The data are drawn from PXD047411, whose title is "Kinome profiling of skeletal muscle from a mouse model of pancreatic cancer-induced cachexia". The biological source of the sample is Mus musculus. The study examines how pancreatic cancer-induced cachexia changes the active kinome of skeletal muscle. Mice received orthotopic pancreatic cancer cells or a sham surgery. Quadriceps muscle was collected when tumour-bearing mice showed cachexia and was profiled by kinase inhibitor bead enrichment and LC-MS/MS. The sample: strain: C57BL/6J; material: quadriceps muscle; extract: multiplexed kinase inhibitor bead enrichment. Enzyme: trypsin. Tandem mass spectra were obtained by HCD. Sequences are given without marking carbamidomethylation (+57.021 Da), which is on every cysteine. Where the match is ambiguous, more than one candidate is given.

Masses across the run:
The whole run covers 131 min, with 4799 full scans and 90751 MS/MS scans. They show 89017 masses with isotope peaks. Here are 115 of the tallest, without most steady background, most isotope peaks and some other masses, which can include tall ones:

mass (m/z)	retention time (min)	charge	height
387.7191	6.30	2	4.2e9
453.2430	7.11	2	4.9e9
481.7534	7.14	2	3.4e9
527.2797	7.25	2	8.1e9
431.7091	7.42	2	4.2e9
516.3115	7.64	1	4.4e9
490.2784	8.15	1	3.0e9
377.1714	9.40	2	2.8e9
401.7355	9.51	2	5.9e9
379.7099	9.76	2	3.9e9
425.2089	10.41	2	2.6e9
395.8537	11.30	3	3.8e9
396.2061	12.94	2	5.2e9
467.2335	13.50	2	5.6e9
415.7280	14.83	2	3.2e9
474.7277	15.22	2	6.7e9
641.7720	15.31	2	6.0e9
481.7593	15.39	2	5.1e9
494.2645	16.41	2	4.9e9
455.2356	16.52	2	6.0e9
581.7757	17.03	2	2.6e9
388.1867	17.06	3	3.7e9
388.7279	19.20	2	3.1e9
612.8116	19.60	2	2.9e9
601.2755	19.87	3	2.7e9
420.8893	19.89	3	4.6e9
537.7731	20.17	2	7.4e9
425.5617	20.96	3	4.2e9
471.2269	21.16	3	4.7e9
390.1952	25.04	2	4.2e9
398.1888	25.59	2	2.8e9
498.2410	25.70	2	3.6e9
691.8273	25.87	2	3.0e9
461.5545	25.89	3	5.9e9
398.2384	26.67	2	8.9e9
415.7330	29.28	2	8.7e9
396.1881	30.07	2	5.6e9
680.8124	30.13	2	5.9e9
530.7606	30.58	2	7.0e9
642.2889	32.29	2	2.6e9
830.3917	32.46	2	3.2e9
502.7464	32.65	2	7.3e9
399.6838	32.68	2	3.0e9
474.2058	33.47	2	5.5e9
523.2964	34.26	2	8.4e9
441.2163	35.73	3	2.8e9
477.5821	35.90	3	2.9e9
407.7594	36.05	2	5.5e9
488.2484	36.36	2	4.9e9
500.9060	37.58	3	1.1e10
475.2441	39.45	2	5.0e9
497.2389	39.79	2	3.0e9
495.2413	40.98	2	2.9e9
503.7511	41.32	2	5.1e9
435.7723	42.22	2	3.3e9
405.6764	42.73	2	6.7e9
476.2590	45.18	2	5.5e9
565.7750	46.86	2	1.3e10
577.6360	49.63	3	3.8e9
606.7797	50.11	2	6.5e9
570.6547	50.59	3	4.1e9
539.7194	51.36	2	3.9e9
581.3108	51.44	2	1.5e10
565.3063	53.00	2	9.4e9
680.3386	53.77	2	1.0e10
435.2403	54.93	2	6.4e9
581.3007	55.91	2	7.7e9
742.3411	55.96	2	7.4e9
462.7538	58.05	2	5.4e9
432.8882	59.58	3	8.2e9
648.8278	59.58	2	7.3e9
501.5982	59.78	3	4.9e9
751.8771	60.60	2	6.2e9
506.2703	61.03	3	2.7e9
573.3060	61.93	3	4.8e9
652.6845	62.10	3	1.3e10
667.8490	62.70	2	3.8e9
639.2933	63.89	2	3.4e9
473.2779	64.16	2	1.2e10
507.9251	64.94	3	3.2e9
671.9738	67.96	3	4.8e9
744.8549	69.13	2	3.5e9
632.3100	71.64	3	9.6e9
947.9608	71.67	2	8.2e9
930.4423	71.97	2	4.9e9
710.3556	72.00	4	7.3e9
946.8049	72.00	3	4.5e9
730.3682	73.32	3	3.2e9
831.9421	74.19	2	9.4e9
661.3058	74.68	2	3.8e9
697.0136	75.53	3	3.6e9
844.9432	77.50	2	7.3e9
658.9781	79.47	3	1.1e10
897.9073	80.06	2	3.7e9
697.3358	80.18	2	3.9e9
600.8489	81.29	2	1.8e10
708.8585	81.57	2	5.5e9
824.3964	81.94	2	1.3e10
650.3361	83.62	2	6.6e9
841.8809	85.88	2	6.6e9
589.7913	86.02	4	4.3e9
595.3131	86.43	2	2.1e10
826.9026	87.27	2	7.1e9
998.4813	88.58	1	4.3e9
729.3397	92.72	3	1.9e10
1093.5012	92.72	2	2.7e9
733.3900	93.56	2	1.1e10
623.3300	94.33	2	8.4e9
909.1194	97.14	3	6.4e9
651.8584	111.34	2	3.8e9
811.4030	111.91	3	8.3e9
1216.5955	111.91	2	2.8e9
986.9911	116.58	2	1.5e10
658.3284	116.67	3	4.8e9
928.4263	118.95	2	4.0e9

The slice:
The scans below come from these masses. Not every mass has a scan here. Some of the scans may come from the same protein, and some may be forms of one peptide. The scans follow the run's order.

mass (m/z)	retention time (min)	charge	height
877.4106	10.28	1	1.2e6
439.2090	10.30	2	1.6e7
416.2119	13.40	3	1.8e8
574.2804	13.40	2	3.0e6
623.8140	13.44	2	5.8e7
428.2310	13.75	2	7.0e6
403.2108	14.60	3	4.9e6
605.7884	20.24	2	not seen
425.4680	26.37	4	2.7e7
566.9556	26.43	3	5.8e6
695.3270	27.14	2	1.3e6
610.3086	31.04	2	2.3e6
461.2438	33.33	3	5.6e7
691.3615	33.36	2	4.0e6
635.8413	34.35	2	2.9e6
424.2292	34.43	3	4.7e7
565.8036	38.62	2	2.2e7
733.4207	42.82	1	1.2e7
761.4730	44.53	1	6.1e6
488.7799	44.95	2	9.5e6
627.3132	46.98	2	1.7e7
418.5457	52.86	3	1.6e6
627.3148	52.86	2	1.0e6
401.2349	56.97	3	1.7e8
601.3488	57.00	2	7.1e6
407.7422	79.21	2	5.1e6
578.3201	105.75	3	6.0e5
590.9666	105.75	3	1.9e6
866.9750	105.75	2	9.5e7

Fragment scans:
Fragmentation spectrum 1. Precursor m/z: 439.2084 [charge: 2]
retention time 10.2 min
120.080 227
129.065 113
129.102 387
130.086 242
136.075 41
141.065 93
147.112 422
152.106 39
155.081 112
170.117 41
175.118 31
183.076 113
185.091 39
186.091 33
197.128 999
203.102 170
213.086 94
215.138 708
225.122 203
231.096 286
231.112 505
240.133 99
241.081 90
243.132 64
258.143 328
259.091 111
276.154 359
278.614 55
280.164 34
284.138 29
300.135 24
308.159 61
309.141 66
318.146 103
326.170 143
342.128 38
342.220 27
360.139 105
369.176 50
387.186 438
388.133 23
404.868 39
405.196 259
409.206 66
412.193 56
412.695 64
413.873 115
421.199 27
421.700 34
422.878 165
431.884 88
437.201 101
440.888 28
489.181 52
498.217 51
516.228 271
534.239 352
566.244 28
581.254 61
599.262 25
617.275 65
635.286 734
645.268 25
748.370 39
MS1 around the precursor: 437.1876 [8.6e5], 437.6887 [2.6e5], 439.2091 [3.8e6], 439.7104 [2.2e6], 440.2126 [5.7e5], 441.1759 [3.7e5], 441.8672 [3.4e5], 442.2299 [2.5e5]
Peptide candidates:
  ELTEEEK (high, 99%)
Protein: Titin (Ttn, A2ASS6) (or a close relative)
Peak annotations:
* 129.10 = y1-H2O
* 130.09 = y1-NH3
* 147.11 = y1
* 203.10 = int. TE-CO
* 213.09 = int. TE-H2O
* 215.14 = a2
* 225.12 = b2-H2O
* 231.10 = int. TE
* 241.08 = int. EE-H2O
* 243.13 = b2
* 258.14 = y2-H2O
* 259.09 = int. EE
* 276.15 = y2
* 309.14 = y5-H2O++
* 318.15 = y5++
* 326.17 = b3-H2O
* 342.13 = int. TEE-H2O
* 360.14 = int. TEE
* 387.19 = y3-H2O
* 388.13 = int. EEE
* 405.20 = y3
* 489.18 = int. TEEE
* 516.23 = y4-H2O
* 534.24 = y4
* 617.28 = y5-H2O
* 635.29 = y5
* 748.37 = y6

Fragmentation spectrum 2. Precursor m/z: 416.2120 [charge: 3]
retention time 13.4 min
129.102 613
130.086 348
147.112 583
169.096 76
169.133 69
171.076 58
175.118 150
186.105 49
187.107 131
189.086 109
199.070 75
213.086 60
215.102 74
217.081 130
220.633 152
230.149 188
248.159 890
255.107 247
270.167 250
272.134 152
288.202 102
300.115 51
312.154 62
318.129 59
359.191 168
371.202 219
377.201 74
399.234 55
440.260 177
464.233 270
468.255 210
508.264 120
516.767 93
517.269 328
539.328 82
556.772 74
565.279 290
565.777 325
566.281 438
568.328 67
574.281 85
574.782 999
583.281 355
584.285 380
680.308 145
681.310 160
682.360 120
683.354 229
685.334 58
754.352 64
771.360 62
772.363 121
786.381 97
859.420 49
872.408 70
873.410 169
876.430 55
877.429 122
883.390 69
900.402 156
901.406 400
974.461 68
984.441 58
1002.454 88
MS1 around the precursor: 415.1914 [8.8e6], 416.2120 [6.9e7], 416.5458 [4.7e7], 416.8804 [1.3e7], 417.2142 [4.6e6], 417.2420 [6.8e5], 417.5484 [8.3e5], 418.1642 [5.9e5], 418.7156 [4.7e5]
Peptide candidates:
  VDRPVDTSETK (high, 99%)
Protein: Titin (Ttn, A2ASS6)
Peak annotations:
* 129.10 = y1-H2O
* 130.09 = y1-NH3
* 147.11 = y1
* 186.11 = b3++
* 187.11 = a2
* 215.10 = b2
* 230.15 = y2-H2O
* 248.16 = y2
* 300.12 = int. TSE-H2O
* 312.15 = int. PVD
* 318.13 = int. TSE
* 359.19 = y3-H2O
* 371.20 = b3
* 377.20 = y3
* 440.26 = a4
* 464.23 = y4
* 468.26 = b4
* 516.77 = y9++
* 565.28 = y5
* 574.28 = y10++
* 680.31 = y6
* 876.43 = y8

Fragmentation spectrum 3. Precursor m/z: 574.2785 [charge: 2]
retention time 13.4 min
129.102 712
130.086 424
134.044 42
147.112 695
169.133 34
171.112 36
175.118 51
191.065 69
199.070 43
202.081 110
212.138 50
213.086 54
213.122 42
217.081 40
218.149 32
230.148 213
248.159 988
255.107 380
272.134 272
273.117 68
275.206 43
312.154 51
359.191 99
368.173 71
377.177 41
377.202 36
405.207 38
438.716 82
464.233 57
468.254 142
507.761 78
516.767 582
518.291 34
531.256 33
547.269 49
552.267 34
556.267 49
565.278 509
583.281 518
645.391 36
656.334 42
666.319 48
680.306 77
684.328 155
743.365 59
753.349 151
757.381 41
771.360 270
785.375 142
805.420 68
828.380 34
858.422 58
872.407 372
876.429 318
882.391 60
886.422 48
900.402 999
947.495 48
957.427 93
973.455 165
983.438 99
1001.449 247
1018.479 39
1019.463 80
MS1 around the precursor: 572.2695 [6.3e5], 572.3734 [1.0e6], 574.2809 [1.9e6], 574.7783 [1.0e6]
Compared with scan 2, this peptide measures about 99.07 Da lighter. The two peak together, so the shorter may have broken off the longer in the ion source. Recurring here: scan 2's y1, y2, y3, y4, y5, y6, y8 and y9++. Moved by the same mass: that scan's b3 to 272.13 (b2 here).
Peptide candidates:
  DRPVDTSETK (high, 99%)
Protein: Titin (Ttn, A2ASS6)
Peak annotations:
* 129.10 = y1-H2O
* 130.09 = y1-NH3
* 147.11 = y1
* 199.07 = int. DT-H2O
* 217.08 = int. DT
* 230.15 = y2-H2O
* 248.16 = y2
* 255.11 = b2-NH3
* 272.13 = b2
* 312.15 = int. PVD
* 359.19 = y3-H2O
* 377.18 = b7-H2O++
* 377.20 = y3
* 438.72 = y8++
* 464.23 = y4
* 468.25 = b4
* 507.76 = y9-H2O++
* 516.77 = y9++
* 547.27 = y5-H2O
* 565.28 = y5
* 583.28 = b5
* 656.33 = a6
* 666.32 = b6-H2O
* 680.31 = y6
* 684.33 = b6
* 743.37 = a7
* 753.35 = b7-H2O
* 771.36 = b7
* 858.42 = y8-H2O
* 872.41 = a8
* 876.43 = y8
* 882.39 = b8-H2O
* 900.40 = b8
* 973.46 = a9
* 983.44 = b9-H2O
* 1001.45 = b9

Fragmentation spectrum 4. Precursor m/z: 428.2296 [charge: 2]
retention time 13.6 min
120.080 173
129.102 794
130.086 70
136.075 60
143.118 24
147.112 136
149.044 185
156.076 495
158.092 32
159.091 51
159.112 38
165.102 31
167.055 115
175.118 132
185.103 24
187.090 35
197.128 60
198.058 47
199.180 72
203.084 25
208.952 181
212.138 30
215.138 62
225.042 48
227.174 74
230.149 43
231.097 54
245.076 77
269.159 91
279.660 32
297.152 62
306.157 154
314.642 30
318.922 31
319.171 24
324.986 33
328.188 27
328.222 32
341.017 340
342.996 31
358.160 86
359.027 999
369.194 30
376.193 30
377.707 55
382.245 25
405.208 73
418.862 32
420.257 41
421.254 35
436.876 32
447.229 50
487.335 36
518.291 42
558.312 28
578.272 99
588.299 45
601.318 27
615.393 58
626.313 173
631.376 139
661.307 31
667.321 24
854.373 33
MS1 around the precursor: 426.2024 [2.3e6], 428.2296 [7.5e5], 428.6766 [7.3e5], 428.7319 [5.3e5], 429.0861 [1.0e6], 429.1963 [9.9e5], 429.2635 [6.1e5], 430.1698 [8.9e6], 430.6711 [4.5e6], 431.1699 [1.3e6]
Peptide candidates:
  TKDELLH (fairly high, 95%)
Protein: Titin (Ttn, A2ASS6)
Peak annotations:
* 156.08 = y1
* 212.14 = b2-H2O
* 230.15 = b2
* 269.16 = y2
* 369.19 = y6-NH3++
* 377.71 = y6++
* 382.25 = y3
* 626.31 = y5

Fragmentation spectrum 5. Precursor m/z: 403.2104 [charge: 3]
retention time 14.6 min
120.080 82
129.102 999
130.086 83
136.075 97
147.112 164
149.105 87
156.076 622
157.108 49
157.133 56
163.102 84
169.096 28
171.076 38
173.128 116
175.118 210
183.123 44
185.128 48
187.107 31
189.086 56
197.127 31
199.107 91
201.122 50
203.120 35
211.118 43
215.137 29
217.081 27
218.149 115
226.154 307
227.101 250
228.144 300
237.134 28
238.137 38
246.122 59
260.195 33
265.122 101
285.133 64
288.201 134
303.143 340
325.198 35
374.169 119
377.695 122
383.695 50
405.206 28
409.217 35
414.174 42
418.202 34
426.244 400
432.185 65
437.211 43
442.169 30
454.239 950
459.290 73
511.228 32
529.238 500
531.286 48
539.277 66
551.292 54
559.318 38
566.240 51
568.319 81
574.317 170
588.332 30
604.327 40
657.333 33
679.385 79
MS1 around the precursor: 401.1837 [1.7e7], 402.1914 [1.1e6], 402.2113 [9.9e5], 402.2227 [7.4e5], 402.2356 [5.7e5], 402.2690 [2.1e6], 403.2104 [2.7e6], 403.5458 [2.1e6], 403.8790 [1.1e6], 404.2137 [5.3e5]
Peptide candidates:
  RAPEPKPEFH (high, 99%)
Protein: Titin (Ttn, A2ASS6)
Peak annotations:
* 120.08 = immonium F
* 156.08 = y1
* 163.10 = b3++
* 169.10 = int. AP
* 199.11 = int. PE-CO
* 211.12 = b2-NH3
* 226.15 = int. PK
* 227.10 = int. PE
* 228.14 = b2
* 265.12 = y4++
* 285.13 = y2-H2O
* 303.14 = y2
* 325.20 = b3
* 374.17 = int. PEF
* 377.70 = y6++
* 414.17 = y3-H2O
* 426.24 = a4
* 432.19 = y3
* 437.21 = b4-NH3
* 454.24 = b4
* 511.23 = y4-H2O
* 529.24 = y4
* 551.29 = b5
* 657.33 = y5
* 679.39 = b6

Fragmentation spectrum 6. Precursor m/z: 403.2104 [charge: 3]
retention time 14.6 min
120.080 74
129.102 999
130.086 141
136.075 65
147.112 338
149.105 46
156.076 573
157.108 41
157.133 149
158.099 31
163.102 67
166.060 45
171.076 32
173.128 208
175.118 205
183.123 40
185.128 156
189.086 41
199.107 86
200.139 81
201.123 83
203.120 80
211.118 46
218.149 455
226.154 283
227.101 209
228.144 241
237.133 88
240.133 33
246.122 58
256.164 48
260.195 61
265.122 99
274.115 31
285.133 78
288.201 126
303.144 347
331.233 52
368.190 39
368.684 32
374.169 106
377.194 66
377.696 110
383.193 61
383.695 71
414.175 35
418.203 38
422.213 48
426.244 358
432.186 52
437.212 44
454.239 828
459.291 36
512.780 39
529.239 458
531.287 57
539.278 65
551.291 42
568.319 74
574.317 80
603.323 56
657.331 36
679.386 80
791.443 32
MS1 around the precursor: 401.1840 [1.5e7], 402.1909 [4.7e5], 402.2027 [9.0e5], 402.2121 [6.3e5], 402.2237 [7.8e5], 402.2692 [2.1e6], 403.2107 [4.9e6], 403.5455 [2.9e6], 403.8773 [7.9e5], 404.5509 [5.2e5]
The same precursor as scan 5 and at about the same time. Shared peaks include scan 5's b6, y1, y2, y3, y4, y4++, y5 and y6++.
Peptide candidates:
  RAPEPKPEFH (high, 99%)
Protein: Titin (Ttn, A2ASS6)
Peak annotations:
* 120.08 = immonium F
* 156.08 = y1
* 163.10 = b3++
* 211.12 = b2-NH3
* 228.14 = b2
* 265.12 = y4++
* 285.13 = y2-H2O
* 303.14 = y2
* 374.17 = int. PEF
* 377.70 = y6++
* 414.18 = y3-H2O
* 426.24 = a4
* 432.19 = y3
* 437.21 = b4-NH3
* 454.24 = b4
* 529.24 = y4
* 551.29 = b5
* 657.33 = y5
* 679.39 = b6

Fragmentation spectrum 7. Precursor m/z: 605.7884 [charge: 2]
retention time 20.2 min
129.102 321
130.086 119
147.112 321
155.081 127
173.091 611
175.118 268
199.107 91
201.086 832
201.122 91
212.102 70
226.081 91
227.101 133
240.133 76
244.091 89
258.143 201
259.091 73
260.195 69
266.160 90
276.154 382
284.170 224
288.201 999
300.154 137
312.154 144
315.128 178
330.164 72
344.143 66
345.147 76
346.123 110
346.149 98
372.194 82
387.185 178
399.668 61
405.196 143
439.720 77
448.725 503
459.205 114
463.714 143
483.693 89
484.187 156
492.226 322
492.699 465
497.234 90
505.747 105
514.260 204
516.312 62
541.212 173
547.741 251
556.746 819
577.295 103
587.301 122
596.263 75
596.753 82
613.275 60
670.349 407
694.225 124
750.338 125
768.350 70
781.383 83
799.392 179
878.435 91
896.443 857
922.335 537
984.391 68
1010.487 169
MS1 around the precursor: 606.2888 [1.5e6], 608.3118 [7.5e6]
Peptide candidates:
  AENPEGVTEHK (high, 99%)
Protein: Titin (Ttn, A2ASS6)
Peak annotations:
* 129.10 = y1-H2O
* 130.09 = y1-NH3
* 147.11 = y1
* 173.09 = a2
* 201.09 = b2
* 240.13 = int. GVT-H2O
* 258.14 = int. GVT
* 266.16 = y2-H2O
* 284.17 = y2
* 312.15 = int. VTE-H2O
* 315.13 = b3
* 330.16 = int. VTE
* 387.19 = int. EGVT
* 439.72 = y8-H2O++
* 448.73 = y8++
* 497.23 = y4-NH3
* 505.75 = y9++
* 514.26 = y4
* 670.35 = y6
* 781.38 = y7-H2O
* 799.39 = y7
* 878.44 = y8-H2O
* 896.44 = y8
* 1010.49 = y9

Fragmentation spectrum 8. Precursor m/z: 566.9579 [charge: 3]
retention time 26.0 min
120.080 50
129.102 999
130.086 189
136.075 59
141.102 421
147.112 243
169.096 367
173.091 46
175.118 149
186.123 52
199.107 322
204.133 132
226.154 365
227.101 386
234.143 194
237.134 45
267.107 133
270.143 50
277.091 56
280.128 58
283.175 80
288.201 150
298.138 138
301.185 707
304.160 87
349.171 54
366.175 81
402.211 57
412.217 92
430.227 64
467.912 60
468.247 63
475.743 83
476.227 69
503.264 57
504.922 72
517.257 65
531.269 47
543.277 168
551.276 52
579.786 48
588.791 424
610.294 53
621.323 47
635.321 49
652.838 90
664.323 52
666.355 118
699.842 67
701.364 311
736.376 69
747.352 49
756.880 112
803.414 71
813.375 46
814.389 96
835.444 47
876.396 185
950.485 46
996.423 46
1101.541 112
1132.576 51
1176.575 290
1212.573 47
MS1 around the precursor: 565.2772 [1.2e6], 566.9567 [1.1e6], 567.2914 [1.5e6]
Peptide candidates:
  APEPKPEFHVHEPGK (high, 99%)
Protein: Titin (Ttn, A2ASS6)
Peak annotations:
* 120.08 = immonium F
* 129.10 = y1-H2O
* 130.09 = y1-NH3
* 141.10 = a2
* 147.11 = y1
* 169.10 = b2
* 186.12 = y2-H2O
* 199.11 = int. PE-CO
* 204.13 = y2
* 226.15 = int. PK
* 227.10 = int. PE
* 237.13 = int. HV
* 267.11 = int. HE
* 270.14 = a3
* 280.13 = b3-H2O
* 283.18 = y3-H2O
* 298.14 = b3
* 301.19 = y3
* 366.18 = int. VHE
* 402.21 = y7++
* 412.22 = y4-H2O
* 430.23 = y4
* 467.91 = y12+++
* 468.25 = y12+++ iso1
* 475.74 = y8++
* 517.26 = b9++
* 543.28 = y14+++
* 579.79 = y10-H2O++
* 588.79 = y10++
* 610.29 = int. PEFHV
* 635.32 = b11++
* 652.84 = y11++
* 666.36 = y6
* 699.84 = b12++
* 701.36 = y12++
* 736.38 = int. PKPEFH
* 747.35 = int. PEFHVH
* 756.88 = y13-H2O++
* 803.41 = y7
* 950.49 = y8
* 1132.58 = b10
* 1176.58 = y10

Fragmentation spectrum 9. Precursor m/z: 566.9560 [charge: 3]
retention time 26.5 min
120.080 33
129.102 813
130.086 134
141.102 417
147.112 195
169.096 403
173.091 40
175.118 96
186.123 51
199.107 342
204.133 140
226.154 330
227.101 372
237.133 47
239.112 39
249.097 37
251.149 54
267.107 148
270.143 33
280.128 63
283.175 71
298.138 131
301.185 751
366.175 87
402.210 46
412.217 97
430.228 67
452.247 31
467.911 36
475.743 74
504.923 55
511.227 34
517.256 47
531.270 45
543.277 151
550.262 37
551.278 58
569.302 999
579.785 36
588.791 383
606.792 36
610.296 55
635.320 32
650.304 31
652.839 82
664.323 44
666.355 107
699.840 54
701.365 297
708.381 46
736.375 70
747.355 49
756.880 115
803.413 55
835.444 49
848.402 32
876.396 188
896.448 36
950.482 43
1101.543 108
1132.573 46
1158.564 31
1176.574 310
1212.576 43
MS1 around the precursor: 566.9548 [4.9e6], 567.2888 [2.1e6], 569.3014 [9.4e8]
Same precursor as scan 8. Shared peaks include that scan's y8, y8++, y10, y10++, y11++, y12++, y12+++ and y14+++.
Peptide candidates:
  APEPKPEFHVHEPGK (high, 99%)
Protein: Titin (Ttn, A2ASS6)
Peak annotations:
* 120.08 = immonium F
* 129.10 = y1-H2O
* 130.09 = y1-NH3
* 141.10 = a2
* 147.11 = y1
* 169.10 = b2
* 186.12 = y2-H2O
* 199.11 = int. PE-CO
* 204.13 = y2
* 226.15 = int. PK
* 227.10 = int. PE
* 237.13 = int. HV
* 239.11 = int. HE-CO
* 249.10 = int. HE-H2O
* 267.11 = int. HE
* 270.14 = a3
* 280.13 = b3-H2O
* 283.18 = y3-H2O
* 298.14 = b3
* 301.19 = y3
* 366.18 = int. VHE
* 402.21 = y7++
* 412.22 = y4-H2O
* 430.23 = y4
* 452.25 = int. PEPK
* 467.91 = y12+++
* 475.74 = y8++
* 511.23 = int. PEFH
* 517.26 = b9++
* 543.28 = y14+++
* 550.26 = y5-NH3
* 579.79 = y10-H2O++
* 588.79 = y10++
* 610.30 = int. PEFHV
* 635.32 = b11++
* 652.84 = y11++
* 666.36 = y6
* 699.84 = b12++
* 701.37 = y12++
* 736.38 = int. PKPEFH
* 747.36 = int. PEFHVH
* 756.88 = y13-H2O++
* 803.41 = y7
* 896.45 = b8
* 950.48 = y8
* 1132.57 = b10
* 1158.56 = y10-H2O
* 1176.57 = y10

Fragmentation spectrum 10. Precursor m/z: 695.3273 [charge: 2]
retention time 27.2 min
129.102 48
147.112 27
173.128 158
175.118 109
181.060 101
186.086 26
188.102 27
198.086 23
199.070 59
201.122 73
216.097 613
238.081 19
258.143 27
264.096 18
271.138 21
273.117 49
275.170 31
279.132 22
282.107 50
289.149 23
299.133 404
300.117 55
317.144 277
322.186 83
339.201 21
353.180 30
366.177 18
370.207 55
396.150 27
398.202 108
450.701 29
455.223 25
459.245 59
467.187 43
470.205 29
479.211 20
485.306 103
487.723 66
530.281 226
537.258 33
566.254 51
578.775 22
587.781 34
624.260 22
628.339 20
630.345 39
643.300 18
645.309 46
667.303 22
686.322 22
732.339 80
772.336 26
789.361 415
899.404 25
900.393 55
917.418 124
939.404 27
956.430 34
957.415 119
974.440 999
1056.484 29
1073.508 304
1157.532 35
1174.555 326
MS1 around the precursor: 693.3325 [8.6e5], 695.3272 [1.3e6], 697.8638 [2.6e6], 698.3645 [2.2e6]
Peptide candidates:
  SQTVGQGSDAHFR (high, 99%)
Protein: Titin (Ttn, A2ASS6)
Peak annotations:
* 173.13 = int. TV-CO
* 175.12 = y1
* 186.09 = int. GQ
* 188.10 = a2
* 198.09 = b2-H2O
* 199.07 = b2-NH3
* 201.12 = int. TV
* 216.10 = b2
* 258.14 = int. TVG
* 273.12 = int. QGS
* 289.15 = a3
* 299.13 = b3-H2O
* 300.12 = b3-NH3
* 317.14 = b3
* 322.19 = y2
* 398.20 = b4-H2O
* 450.70 = y8-NH3++
* 455.22 = b5-H2O
* 459.25 = y3
* 479.21 = y9-NH3++
* 487.72 = y9++
* 530.28 = y4
* 537.26 = y10++
* 578.78 = y11-H2O++
* 587.78 = y11++
* 643.30 = y12-NH3++
* 645.31 = y5
* 686.32 = precursor-H2O++
* 732.34 = y6
* 772.34 = y7-NH3
* 789.36 = y7
* 899.40 = y8-H2O
* 900.39 = y8-NH3
* 917.42 = y8
* 956.43 = y9-H2O
* 957.42 = y9-NH3
* 974.44 = y9
* 1056.48 = y10-NH3
* 1073.51 = y10
* 1157.53 = y11-NH3
* 1174.56 = y11

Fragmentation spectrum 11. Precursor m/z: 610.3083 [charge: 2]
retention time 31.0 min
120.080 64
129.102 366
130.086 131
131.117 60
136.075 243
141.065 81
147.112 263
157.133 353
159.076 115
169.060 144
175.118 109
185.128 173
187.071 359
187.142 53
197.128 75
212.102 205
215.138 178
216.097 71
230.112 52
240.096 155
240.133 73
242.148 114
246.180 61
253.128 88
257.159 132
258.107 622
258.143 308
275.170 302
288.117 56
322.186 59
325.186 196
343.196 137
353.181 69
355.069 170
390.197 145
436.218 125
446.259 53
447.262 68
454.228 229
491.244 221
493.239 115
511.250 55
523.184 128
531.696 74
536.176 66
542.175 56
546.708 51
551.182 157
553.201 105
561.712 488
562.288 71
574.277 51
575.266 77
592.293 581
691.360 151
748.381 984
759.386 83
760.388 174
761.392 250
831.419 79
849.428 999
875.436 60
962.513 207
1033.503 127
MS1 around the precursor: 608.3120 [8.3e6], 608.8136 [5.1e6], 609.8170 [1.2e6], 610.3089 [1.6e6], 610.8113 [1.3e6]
Peptide candidates:
  EGALTGVTTDQK (high, 99%)
Protein: Titin (Ttn, A2ASS6)
Peak annotations:
* 129.10 = y1-H2O
* 130.09 = y1-NH3
* 147.11 = y1
* 157.13 = int. AL-CO
* 159.08 = a2
* 169.06 = b2-H2O
* 185.13 = int. AL
* 187.07 = b2
* 187.14 = int. LT-CO
* 197.13 = int. LT-H2O
* 215.14 = int. LT
* 230.11 = a3
* 240.10 = b3-H2O
* 242.15 = int. GAL
* 257.16 = y2-H2O
* 258.11 = b3
* 258.14 = y2-NH3
* 275.17 = y2
* 343.20 = int. GALT
* 353.18 = b4-H2O
* 390.20 = y3
* 454.23 = b5-H2O
* 491.24 = y4
* 511.25 = b6-H2O
* 574.28 = y5-H2O
* 575.27 = y5-NH3
* 592.29 = y5
* 691.36 = y6
* 748.38 = y7
* 831.42 = y8-H2O
* 849.43 = y8
* 962.51 = y9

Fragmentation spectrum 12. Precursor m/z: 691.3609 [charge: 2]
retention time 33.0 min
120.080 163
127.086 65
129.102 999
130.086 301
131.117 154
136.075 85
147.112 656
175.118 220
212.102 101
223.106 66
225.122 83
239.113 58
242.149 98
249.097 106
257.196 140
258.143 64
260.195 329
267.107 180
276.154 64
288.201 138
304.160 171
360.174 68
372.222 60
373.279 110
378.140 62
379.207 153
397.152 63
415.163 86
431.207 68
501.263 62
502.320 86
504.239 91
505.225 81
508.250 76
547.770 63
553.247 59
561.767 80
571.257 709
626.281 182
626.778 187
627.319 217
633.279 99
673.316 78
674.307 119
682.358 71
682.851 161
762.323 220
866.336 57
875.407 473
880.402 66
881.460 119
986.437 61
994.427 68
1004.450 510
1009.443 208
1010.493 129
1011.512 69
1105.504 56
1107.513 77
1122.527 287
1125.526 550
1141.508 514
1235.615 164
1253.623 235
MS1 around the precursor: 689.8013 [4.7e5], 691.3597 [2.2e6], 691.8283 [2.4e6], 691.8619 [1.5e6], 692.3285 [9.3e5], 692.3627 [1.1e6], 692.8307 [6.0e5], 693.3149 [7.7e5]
Peptide candidates:
  KKDESYEELLK (high, 99%)
Protein: Titin (Ttn, A2ASS6)
Peak annotations:
* 129.10 = y1-H2O
* 130.09 = y1-NH3
* 136.08 = immonium Y
* 147.11 = y1
* 257.20 = b2
* 260.20 = y2
* 372.22 = b3
* 373.28 = y3
* 501.26 = b4
* 502.32 = y4
* 505.23 = b8++
* 553.25 = b9-NH3++
* 561.77 = b9++
* 627.32 = y10++
* 682.36 = precursor-H2O++
* 682.85 = precursor-NH3++
* 880.40 = b7
* 881.46 = y7
* 1009.44 = b8
* 1010.49 = y8
* 1105.50 = b9-NH3
* 1107.51 = y9-H2O
* 1122.53 = b9
* 1125.53 = y9
* 1235.62 = b10
* 1253.62 = y10
Likely co-fragmented peptide: IQHELEEAEER [z=2] - y1 175.12, b2 242.15, y2 304.16, b3 379.21, y4 504.24, b4 508.25, y5 633.28, y6 762.32, y7 875.41, y8 1004.45, y9 1141.51

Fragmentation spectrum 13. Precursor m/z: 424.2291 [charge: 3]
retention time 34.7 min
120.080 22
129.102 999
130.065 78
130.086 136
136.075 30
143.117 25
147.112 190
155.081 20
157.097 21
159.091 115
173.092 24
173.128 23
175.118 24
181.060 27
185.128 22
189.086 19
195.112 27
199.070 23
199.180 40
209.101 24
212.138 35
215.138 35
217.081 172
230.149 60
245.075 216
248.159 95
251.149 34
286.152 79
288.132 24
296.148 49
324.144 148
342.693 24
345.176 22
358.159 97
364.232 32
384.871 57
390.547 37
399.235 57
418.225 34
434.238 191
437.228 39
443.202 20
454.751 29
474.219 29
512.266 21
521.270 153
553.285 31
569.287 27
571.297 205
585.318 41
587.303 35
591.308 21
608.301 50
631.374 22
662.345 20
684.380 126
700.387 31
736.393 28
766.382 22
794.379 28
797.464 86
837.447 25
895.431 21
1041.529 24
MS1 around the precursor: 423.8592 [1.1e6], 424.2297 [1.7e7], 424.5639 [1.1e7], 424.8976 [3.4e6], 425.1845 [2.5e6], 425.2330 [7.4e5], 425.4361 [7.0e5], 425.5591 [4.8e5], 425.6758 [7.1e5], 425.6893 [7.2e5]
Compared with scan 4, the neutral mass is about 415.22 Da heavier. Recurring here: scan 4's b2. Shifted by that mass, divided by the ion's charge: scan 4's y1 to 571.30 (y4 here), y2 to 684.38 (y5 here), y3 to 797.46 (y6 here), y5 to 1041.53 (y8 here), y6++ to 585.32 (y9++ here).
Peptide candidates:
  TKDELLHWTK (high, 99%)
Protein: Titin (Ttn, A2ASS6)
Peak annotations:
* 129.10 = y1-H2O
* 130.09 = y1-NH3
* 147.11 = y1
* 159.09 = immonium W
* 173.09 = b3++
* 212.14 = b2-H2O
* 217.08 = int. DE-CO
* 230.15 = b2
* 245.08 = int. DE
* 248.16 = y2
* 251.15 = int. LH
* 286.15 = y4++
* 288.13 = int. WT
* 296.15 = int. HW-CO
* 324.14 = int. HW
* 342.69 = y5++
* 345.18 = b3
* 358.16 = int. DEL
* 364.23 = int. LLH
* 390.55 = y9+++
* 399.24 = y6++
* 418.23 = precursor-H2O+++
* 434.24 = y3
* 437.23 = int. LHW
* 454.75 = y7-H2O++
* 474.22 = b4
* 512.27 = b8++
* 521.27 = y8++
* 553.29 = y4-H2O
* 569.29 = b5-H2O
* 571.30 = y4
* 585.32 = y9++
* 587.30 = b5
* 684.38 = y5
* 700.39 = b6
* 797.46 = y6
* 837.45 = b7
* 1041.53 = y8

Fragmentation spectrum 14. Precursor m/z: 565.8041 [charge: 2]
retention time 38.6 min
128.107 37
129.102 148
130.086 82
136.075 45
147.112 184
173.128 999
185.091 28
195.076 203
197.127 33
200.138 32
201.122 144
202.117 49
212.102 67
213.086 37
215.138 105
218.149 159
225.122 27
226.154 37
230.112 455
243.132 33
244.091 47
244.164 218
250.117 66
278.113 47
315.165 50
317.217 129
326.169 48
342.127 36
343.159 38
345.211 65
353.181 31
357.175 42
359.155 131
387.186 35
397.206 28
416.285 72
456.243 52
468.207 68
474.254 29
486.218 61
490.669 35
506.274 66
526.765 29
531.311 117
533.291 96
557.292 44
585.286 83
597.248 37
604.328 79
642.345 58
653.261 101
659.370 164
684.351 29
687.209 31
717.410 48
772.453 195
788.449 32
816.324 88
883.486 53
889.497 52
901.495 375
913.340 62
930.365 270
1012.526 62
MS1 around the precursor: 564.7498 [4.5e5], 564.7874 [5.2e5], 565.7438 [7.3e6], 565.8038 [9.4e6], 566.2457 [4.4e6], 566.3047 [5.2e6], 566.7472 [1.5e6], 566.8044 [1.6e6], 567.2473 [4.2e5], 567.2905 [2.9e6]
Peptide candidates:
  TQELQDVVAK (high, 99%)
Protein: Titin (Ttn, A2ASS6)
Peak annotations:
* 129.10 = y1-H2O
* 130.09 = y1-NH3
* 147.11 = y1
* 200.14 = y2-H2O
* 201.12 = y2-NH3
* 202.12 = a2
* 212.10 = b2-H2O
* 213.09 = b2-NH3
* 215.14 = int. EL-CO
* 218.15 = y2
* 225.12 = int. EL-H2O
* 230.11 = b2
* 243.13 = int. EL
* 244.09 = int. QD
* 317.22 = y3
* 342.13 = b3-NH3
* 343.16 = int. QDV
* 357.18 = int. LQD
* 359.16 = b3
* 416.29 = y4
* 456.24 = int. LQDV
* 486.22 = int. ELQD
* 506.27 = y9-H2O++
* 531.31 = y5
* 557.29 = precursor-NH3++
* 642.35 = y6-NH3
* 659.37 = y6
* 772.45 = y7
* 883.49 = y8-H2O
* 901.50 = y8
* 1012.53 = y9-NH3

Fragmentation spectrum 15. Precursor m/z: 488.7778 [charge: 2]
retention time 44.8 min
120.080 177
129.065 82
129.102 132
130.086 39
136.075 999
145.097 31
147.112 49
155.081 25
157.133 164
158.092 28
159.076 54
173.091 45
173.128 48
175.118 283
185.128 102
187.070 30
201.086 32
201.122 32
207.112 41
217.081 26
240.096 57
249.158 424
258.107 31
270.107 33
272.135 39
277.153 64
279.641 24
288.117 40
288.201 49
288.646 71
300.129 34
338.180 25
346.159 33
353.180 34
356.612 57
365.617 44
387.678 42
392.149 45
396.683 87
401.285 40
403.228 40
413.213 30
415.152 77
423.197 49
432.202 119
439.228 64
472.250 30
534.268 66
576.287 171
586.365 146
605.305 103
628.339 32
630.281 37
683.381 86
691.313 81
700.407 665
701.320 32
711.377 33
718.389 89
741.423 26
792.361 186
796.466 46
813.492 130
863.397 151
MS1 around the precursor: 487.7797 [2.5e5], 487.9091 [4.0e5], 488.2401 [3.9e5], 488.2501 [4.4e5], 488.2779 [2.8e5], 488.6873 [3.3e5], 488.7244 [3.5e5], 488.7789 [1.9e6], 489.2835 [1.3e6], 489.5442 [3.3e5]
Peptide candidates:
  YLNGQLIR (high, 99%)
Protein: Titin (Ttn, A2ASS6)
Peak annotations:
* 136.08 = immonium Y
* 158.09 = y1-NH3
* 175.12 = y1
* 249.16 = a2
* 277.15 = b2
* 288.20 = y2
* 300.13 = int. NGQ
* 401.29 = y3
* 413.21 = int. LNGQ
* 586.37 = y5
* 683.38 = y6-NH3
* 700.41 = y6
* 796.47 = y7-NH3
* 813.49 = y7

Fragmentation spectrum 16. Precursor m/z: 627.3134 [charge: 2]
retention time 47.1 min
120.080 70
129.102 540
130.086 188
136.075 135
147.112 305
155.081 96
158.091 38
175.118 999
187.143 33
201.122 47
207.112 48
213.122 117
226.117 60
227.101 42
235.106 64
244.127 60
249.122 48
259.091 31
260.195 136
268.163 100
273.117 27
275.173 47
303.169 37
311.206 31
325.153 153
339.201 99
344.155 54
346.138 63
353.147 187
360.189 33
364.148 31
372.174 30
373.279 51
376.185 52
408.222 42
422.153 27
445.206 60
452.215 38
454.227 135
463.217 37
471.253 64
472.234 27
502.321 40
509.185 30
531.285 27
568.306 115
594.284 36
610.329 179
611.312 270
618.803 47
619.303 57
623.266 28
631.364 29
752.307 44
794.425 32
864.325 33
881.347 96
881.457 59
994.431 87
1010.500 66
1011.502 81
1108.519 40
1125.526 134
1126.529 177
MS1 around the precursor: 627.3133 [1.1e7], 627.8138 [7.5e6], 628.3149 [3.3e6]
Compared with scan 12, this peptide measures about 128.10 Da lighter. Recurring here: that scan's y1, y2, y3, y4, y7, y8 and y9. Moved by the same mass: scan 12's b3 to 244.13 (b2 here), b7 to 752.31 (b6 here), b8 to 881.35 (b7 here), b9 to 994.43 (b8 here).
Peptide candidates:
  KDESYEELLK (high, 99%)
Protein: Titin (Ttn, A2ASS6)
Peak annotations:
* 129.10 = y1-H2O
* 130.09 = y1-NH3
* 136.08 = immonium Y
* 147.11 = y1
* 226.12 = b2-H2O
* 227.10 = b2-NH3
* 244.13 = b2
* 260.20 = y2
* 372.17 = int. EEL
* 373.28 = y3
* 422.15 = int. YEE
* 502.32 = y4
* 509.19 = int. ESYE
* 618.80 = precursor-NH3++
* 619.30 = precursor-NH3++ iso1
* 623.27 = b5
* 631.36 = y5
* 752.31 = b6
* 794.43 = y6
* 864.33 = b7-NH3
* 881.35 = b7
* 881.46 = y7
* 994.43 = b8
* 1010.50 = y8
* 1011.50 = y8 iso1
* 1125.53 = y9
* 1126.53 = y9 iso1

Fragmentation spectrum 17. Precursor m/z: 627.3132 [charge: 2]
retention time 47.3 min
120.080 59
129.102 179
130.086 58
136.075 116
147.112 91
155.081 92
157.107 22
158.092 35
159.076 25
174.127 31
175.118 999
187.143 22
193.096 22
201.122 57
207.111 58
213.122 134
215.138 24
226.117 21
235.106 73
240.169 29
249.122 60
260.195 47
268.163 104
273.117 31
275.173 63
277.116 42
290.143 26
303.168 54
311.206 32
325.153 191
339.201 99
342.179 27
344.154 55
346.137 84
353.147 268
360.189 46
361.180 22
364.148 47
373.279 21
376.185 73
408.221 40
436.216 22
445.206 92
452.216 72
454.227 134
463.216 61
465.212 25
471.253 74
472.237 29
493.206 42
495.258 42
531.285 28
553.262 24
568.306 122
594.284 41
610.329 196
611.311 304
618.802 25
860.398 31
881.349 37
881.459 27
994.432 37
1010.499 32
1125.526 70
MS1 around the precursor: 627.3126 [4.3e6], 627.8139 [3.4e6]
The same precursor as scan 16 and at about the same time. The peaks in common include that scan's b7, b8, y1, y2, y3, y7, y8 and y9.
Peptide candidates:
  KDESYEELLK (fairly high, 90%)
Protein: Titin (Ttn, A2ASS6)
Peak annotations:
* 129.10 = y1-H2O
* 130.09 = y1-NH3
* 136.08 = immonium Y
* 147.11 = y1
* 226.12 = b2-H2O
* 260.20 = y2
* 373.28 = y3
* 618.80 = precursor-NH3++
* 881.35 = b7
* 881.46 = y7
* 994.43 = b8
* 1010.50 = y8
* 1125.53 = y9

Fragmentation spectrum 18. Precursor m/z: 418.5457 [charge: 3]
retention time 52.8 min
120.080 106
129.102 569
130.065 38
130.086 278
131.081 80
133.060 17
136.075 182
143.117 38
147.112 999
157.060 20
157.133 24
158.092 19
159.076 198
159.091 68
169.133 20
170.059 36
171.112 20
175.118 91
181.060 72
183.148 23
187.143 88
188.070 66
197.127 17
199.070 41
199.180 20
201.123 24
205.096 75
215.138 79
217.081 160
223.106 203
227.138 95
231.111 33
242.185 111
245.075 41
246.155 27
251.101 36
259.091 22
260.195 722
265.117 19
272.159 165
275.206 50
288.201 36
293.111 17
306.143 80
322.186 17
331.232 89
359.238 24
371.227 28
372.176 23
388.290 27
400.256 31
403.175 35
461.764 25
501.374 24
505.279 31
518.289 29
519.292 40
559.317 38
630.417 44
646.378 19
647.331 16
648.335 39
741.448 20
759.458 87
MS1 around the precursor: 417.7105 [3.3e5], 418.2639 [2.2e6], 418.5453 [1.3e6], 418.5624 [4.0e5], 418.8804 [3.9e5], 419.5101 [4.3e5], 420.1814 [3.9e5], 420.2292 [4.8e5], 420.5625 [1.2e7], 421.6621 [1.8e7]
Peptide candidates:
  DESYEELLKK (high, 99%)
Protein: Titin (Ttn, A2ASS6)
Peak annotations:
* 129.10 = y1-H2O
* 130.09 = y1-NH3
* 136.08 = immonium Y
* 147.11 = y1
* 217.08 = a2
* 245.08 = b2
* 275.21 = y2
* 371.23 = y6-H2O++
* 372.18 = int. EEL
* 388.29 = y3
* 461.76 = y7++
* 501.37 = y4
* 505.28 = y8++
* 630.42 = y5
* 741.45 = y6-H2O
* 759.46 = y6

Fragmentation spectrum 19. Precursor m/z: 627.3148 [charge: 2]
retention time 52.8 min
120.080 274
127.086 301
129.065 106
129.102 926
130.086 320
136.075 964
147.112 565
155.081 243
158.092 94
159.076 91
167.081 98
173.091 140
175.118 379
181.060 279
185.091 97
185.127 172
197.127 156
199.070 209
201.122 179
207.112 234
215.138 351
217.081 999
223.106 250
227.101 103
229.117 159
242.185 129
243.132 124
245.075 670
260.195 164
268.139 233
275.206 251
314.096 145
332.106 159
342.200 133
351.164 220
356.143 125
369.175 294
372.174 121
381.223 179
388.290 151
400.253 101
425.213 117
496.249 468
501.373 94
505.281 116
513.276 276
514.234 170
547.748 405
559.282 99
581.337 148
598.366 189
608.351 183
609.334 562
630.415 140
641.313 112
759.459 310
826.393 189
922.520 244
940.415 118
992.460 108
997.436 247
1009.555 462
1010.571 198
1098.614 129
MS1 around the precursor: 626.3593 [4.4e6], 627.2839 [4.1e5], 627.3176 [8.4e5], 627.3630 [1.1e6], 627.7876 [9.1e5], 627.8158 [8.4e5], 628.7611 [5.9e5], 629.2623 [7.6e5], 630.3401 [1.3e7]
Same neutral mass as scan 18, at another charge and at about the same time. Shared peaks include scan 18's b2, y1, y2, y3, y4, y5, y6 and y8++.
Peptide candidates:
  DESYEELLKK (high, 99%)
Protein: Titin (Ttn, A2ASS6)
Peak annotations:
* 129.10 = y1-H2O
* 130.09 = y1-NH3
* 136.08 = immonium Y
* 147.11 = y1
* 217.08 = a2
* 245.08 = b2
* 275.21 = y2
* 314.10 = b3-H2O
* 332.11 = b3
* 372.17 = int. EEL
* 388.29 = y3
* 501.37 = y4
* 505.28 = y8++
* 630.42 = y5
* 759.46 = y6
* 922.52 = y7
* 1009.56 = y8

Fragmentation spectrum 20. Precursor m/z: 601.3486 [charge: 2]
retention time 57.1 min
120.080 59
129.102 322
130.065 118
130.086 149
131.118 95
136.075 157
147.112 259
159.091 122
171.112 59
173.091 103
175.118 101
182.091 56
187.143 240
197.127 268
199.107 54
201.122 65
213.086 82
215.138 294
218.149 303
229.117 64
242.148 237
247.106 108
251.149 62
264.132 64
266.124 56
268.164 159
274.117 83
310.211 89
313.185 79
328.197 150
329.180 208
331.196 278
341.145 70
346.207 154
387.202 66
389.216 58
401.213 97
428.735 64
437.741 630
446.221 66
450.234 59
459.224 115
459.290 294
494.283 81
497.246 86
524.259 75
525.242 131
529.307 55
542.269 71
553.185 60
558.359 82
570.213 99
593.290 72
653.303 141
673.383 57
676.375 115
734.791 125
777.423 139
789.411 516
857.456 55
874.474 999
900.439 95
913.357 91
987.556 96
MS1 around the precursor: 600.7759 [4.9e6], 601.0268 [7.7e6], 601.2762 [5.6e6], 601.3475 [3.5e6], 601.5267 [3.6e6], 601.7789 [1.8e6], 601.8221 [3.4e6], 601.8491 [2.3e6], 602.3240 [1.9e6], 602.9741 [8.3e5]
Peptide candidates:
  ITIPTFKPER (high, 99%)
Protein: Titin (Ttn, A2ASS6)
Peak annotations:
* 120.08 = immonium F
* 175.12 = y1
* 187.14 = a2
* 197.13 = b2-H2O
* 215.14 = b2
* 310.21 = b3-H2O
* 389.22 = y6++
* 401.21 = y3
* 428.74 = y7-H2O++
* 437.74 = y7++
* 494.28 = y8++
* 529.31 = y4
* 673.38 = b6
* 676.38 = y5
* 777.42 = y6
* 857.46 = y7-NH3
* 874.47 = y7
* 987.56 = y8
Likely co-fragmented peptide: ATIQPVFDPSK [z=2] - y1 147.11, b2 173.09, y3 331.20, y4 446.22, y5 593.29, y7 789.41

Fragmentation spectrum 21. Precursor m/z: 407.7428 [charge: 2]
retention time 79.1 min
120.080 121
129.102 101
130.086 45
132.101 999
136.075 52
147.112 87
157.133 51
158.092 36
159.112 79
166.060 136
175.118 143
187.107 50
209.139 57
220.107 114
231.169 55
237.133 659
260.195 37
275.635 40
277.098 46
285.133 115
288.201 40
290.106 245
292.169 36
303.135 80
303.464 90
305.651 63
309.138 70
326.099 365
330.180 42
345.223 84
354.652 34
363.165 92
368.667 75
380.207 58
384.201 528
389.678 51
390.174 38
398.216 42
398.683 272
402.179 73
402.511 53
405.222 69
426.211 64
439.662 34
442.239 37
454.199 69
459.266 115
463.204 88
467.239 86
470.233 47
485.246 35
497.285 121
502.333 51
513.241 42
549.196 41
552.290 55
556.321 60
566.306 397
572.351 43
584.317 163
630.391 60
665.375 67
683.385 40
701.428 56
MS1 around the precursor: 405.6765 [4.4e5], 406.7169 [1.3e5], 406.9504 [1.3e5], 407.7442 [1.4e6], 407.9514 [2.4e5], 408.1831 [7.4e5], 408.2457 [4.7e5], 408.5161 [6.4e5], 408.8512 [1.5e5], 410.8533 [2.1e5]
Peptide candidates:
  VHFLSVL (fairly high, 95%)
Protein: Titin (Ttn, A2ASS6)
Peak annotations:
* 120.08 = immonium F
* 132.10 = y1
* 159.11 = int. SV-CO
* 187.11 = int. SV
* 209.14 = a2
* 231.17 = y2
* 237.13 = b2
* 285.13 = int. HF
* 384.20 = b3
* 398.22 = int. HFL
* 485.25 = int. HFLS
* 497.29 = b4
* 556.32 = a5
* 566.31 = b5-H2O
* 584.32 = b5
* 665.38 = b6-H2O
* 683.39 = b6

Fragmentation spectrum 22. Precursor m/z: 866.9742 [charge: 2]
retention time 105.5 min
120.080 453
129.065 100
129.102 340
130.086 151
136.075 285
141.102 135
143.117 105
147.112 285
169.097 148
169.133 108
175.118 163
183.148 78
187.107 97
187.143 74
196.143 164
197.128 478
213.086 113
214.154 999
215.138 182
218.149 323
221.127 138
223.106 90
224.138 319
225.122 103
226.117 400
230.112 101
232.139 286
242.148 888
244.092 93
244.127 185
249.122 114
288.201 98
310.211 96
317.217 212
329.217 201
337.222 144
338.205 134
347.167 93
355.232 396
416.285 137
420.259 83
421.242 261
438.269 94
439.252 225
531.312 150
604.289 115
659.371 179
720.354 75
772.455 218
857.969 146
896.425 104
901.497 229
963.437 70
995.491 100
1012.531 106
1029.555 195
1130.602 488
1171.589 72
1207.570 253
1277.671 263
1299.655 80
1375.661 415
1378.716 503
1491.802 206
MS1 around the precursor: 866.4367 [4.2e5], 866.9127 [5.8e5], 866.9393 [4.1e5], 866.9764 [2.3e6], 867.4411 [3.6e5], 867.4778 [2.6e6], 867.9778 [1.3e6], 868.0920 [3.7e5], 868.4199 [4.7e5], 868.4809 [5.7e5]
Compared with scan 14, the neutral mass is about 602.34 Da heavier. Recurring here: scan 14's y1, y2, y3, y4, y5, y6, y7 and y8.
Peptide candidates:
  QLITFTQELQDVVAK (high, 99%)
Protein: Titin (Ttn, A2ASS6)
Peak annotations:
* 120.08 = immonium F
* 129.10 = y1-H2O
* 130.09 = y1-NH3
* 147.11 = y1
* 187.14 = int. IT-CO
* 197.13 = int. IT-H2O
* 214.15 = a2
* 215.14 = int. IT
* 218.15 = y2
* 221.13 = int. TF-CO
* 224.14 = b2-H2O
* 225.12 = b2-NH3
* 230.11 = int. TQ
* 242.15 = b2
* 244.09 = int. QD
* 249.12 = int. TF
* 317.22 = y3
* 337.22 = b3-H2O
* 338.21 = b3-NH3
* 355.23 = b3
* 416.29 = y4
* 438.27 = b4-H2O
* 439.25 = b4-NH3
* 531.31 = y5
* 659.37 = y6
* 772.46 = y7
* 857.97 = precursor-H2O++
* 901.50 = y8
* 1012.53 = y9-NH3
* 1029.56 = y9
* 1130.60 = y10
* 1277.67 = y11
* 1299.66 = b11-H2O
* 1378.72 = y12
* 1491.80 = y13

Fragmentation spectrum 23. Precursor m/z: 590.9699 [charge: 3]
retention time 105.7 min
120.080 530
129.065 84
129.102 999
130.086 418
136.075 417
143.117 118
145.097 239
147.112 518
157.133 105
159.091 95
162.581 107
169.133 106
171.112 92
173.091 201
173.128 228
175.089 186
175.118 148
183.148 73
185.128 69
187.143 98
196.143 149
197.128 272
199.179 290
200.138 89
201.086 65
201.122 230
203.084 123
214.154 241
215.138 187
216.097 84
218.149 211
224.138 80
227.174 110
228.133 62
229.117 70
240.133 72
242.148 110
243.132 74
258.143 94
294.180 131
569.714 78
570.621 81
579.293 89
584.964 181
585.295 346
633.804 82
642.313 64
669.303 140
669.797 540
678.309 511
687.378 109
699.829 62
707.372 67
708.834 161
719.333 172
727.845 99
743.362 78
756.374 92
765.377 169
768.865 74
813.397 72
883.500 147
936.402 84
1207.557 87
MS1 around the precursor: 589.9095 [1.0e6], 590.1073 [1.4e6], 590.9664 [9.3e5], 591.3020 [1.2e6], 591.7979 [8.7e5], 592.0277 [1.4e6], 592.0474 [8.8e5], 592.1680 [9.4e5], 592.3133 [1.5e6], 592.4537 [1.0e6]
Peptide candidates:
  QLITFTQELQDVVAK + a potassium ion in place of a proton (+37.956 Da) (site open) (low, 40%)
Protein: Titin (Ttn, A2ASS6), if the peptide is right
Peak annotations:
* 120.08 = immonium F
* 129.10 = y1-H2O
* 130.09 = y1-NH3
* 147.11 = y1
* 200.14 = y2-H2O
* 201.12 = y2-NH3
* 214.15 = a2
* 218.15 = y2
* 224.14 = b2-H2O
* 242.15 = b2
* 584.96 = precursor-H2O+++
* 585.30 = precursor-NH3+++
* 687.38 = b6-NH3
* 699.83 = y12-H2O++
* 708.83 = y12++
* 756.37 = y13-H2O++
* 765.38 = y13++
* 813.40 = y14-NH3++

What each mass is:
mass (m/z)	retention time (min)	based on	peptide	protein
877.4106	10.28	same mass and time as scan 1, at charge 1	ELTEEEK	Ttn (or a close relative)
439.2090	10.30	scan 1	ELTEEEK	Ttn (or a close relative)
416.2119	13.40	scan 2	VDRPVDTSETK	Ttn
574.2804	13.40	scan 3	DRPVDTSETK	Ttn
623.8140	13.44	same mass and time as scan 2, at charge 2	VDRPVDTSETK	Ttn
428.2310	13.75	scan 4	TKDELLH	Ttn
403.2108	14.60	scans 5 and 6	RAPEPKPEFH	Ttn
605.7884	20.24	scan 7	AENPEGVTEHK	Ttn
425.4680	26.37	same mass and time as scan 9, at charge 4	APEPKPEFHVHEPGK	Ttn
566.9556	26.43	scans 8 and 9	APEPKPEFHVHEPGK	Ttn
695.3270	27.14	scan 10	SQTVGQGSDAHFR	Ttn
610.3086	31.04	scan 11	EGALTGVTTDQK	Ttn
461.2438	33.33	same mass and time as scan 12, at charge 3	KKDESYEELLK	Ttn
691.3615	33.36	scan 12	KKDESYEELLK	Ttn
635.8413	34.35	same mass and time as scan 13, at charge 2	TKDELLHWTK	Ttn
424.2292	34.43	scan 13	TKDELLHWTK	Ttn
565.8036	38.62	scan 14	TQELQDVVAK	Ttn
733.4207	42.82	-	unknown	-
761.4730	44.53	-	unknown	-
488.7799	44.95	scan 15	YLNGQLIR	Ttn
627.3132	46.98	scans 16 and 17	KDESYEELLK	Ttn
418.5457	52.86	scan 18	DESYEELLKK	Ttn
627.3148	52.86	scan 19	DESYEELLKK	Ttn
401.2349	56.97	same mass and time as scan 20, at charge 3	ITIPTFKPER	Ttn
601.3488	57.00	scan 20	ITIPTFKPER	Ttn
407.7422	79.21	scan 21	VHFLSVL	Ttn
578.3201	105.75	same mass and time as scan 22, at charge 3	QLITFTQELQDVVAK	Ttn
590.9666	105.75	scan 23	QLITFTQELQDVVAK and a potassium ion in place of a proton (+37.956 Da), position not fixed by the fragments (only a guess)	Ttn, if the peptide is right
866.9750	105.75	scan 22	QLITFTQELQDVVAK	Ttn

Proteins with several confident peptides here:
- Scans 1, 2, 3, 4, 5, 6, 7, 8, 9, 10, 11, 12, 13, 14, 15, 16, 17, 18, 19, 20, 21 and 22: 18 peptides of Titin (Ttn, A2ASS6). These scans cover residues 1831-1842, 1881-1888, 1920-1930, 1947-1962, 1970-1980, 2028-2056, 2065-2074, 2092-2104, 2178-2192 and 2234-2240 of its 35213 residues. 1 of the peptides could also come from a close relative. Scan 23 may belong here too.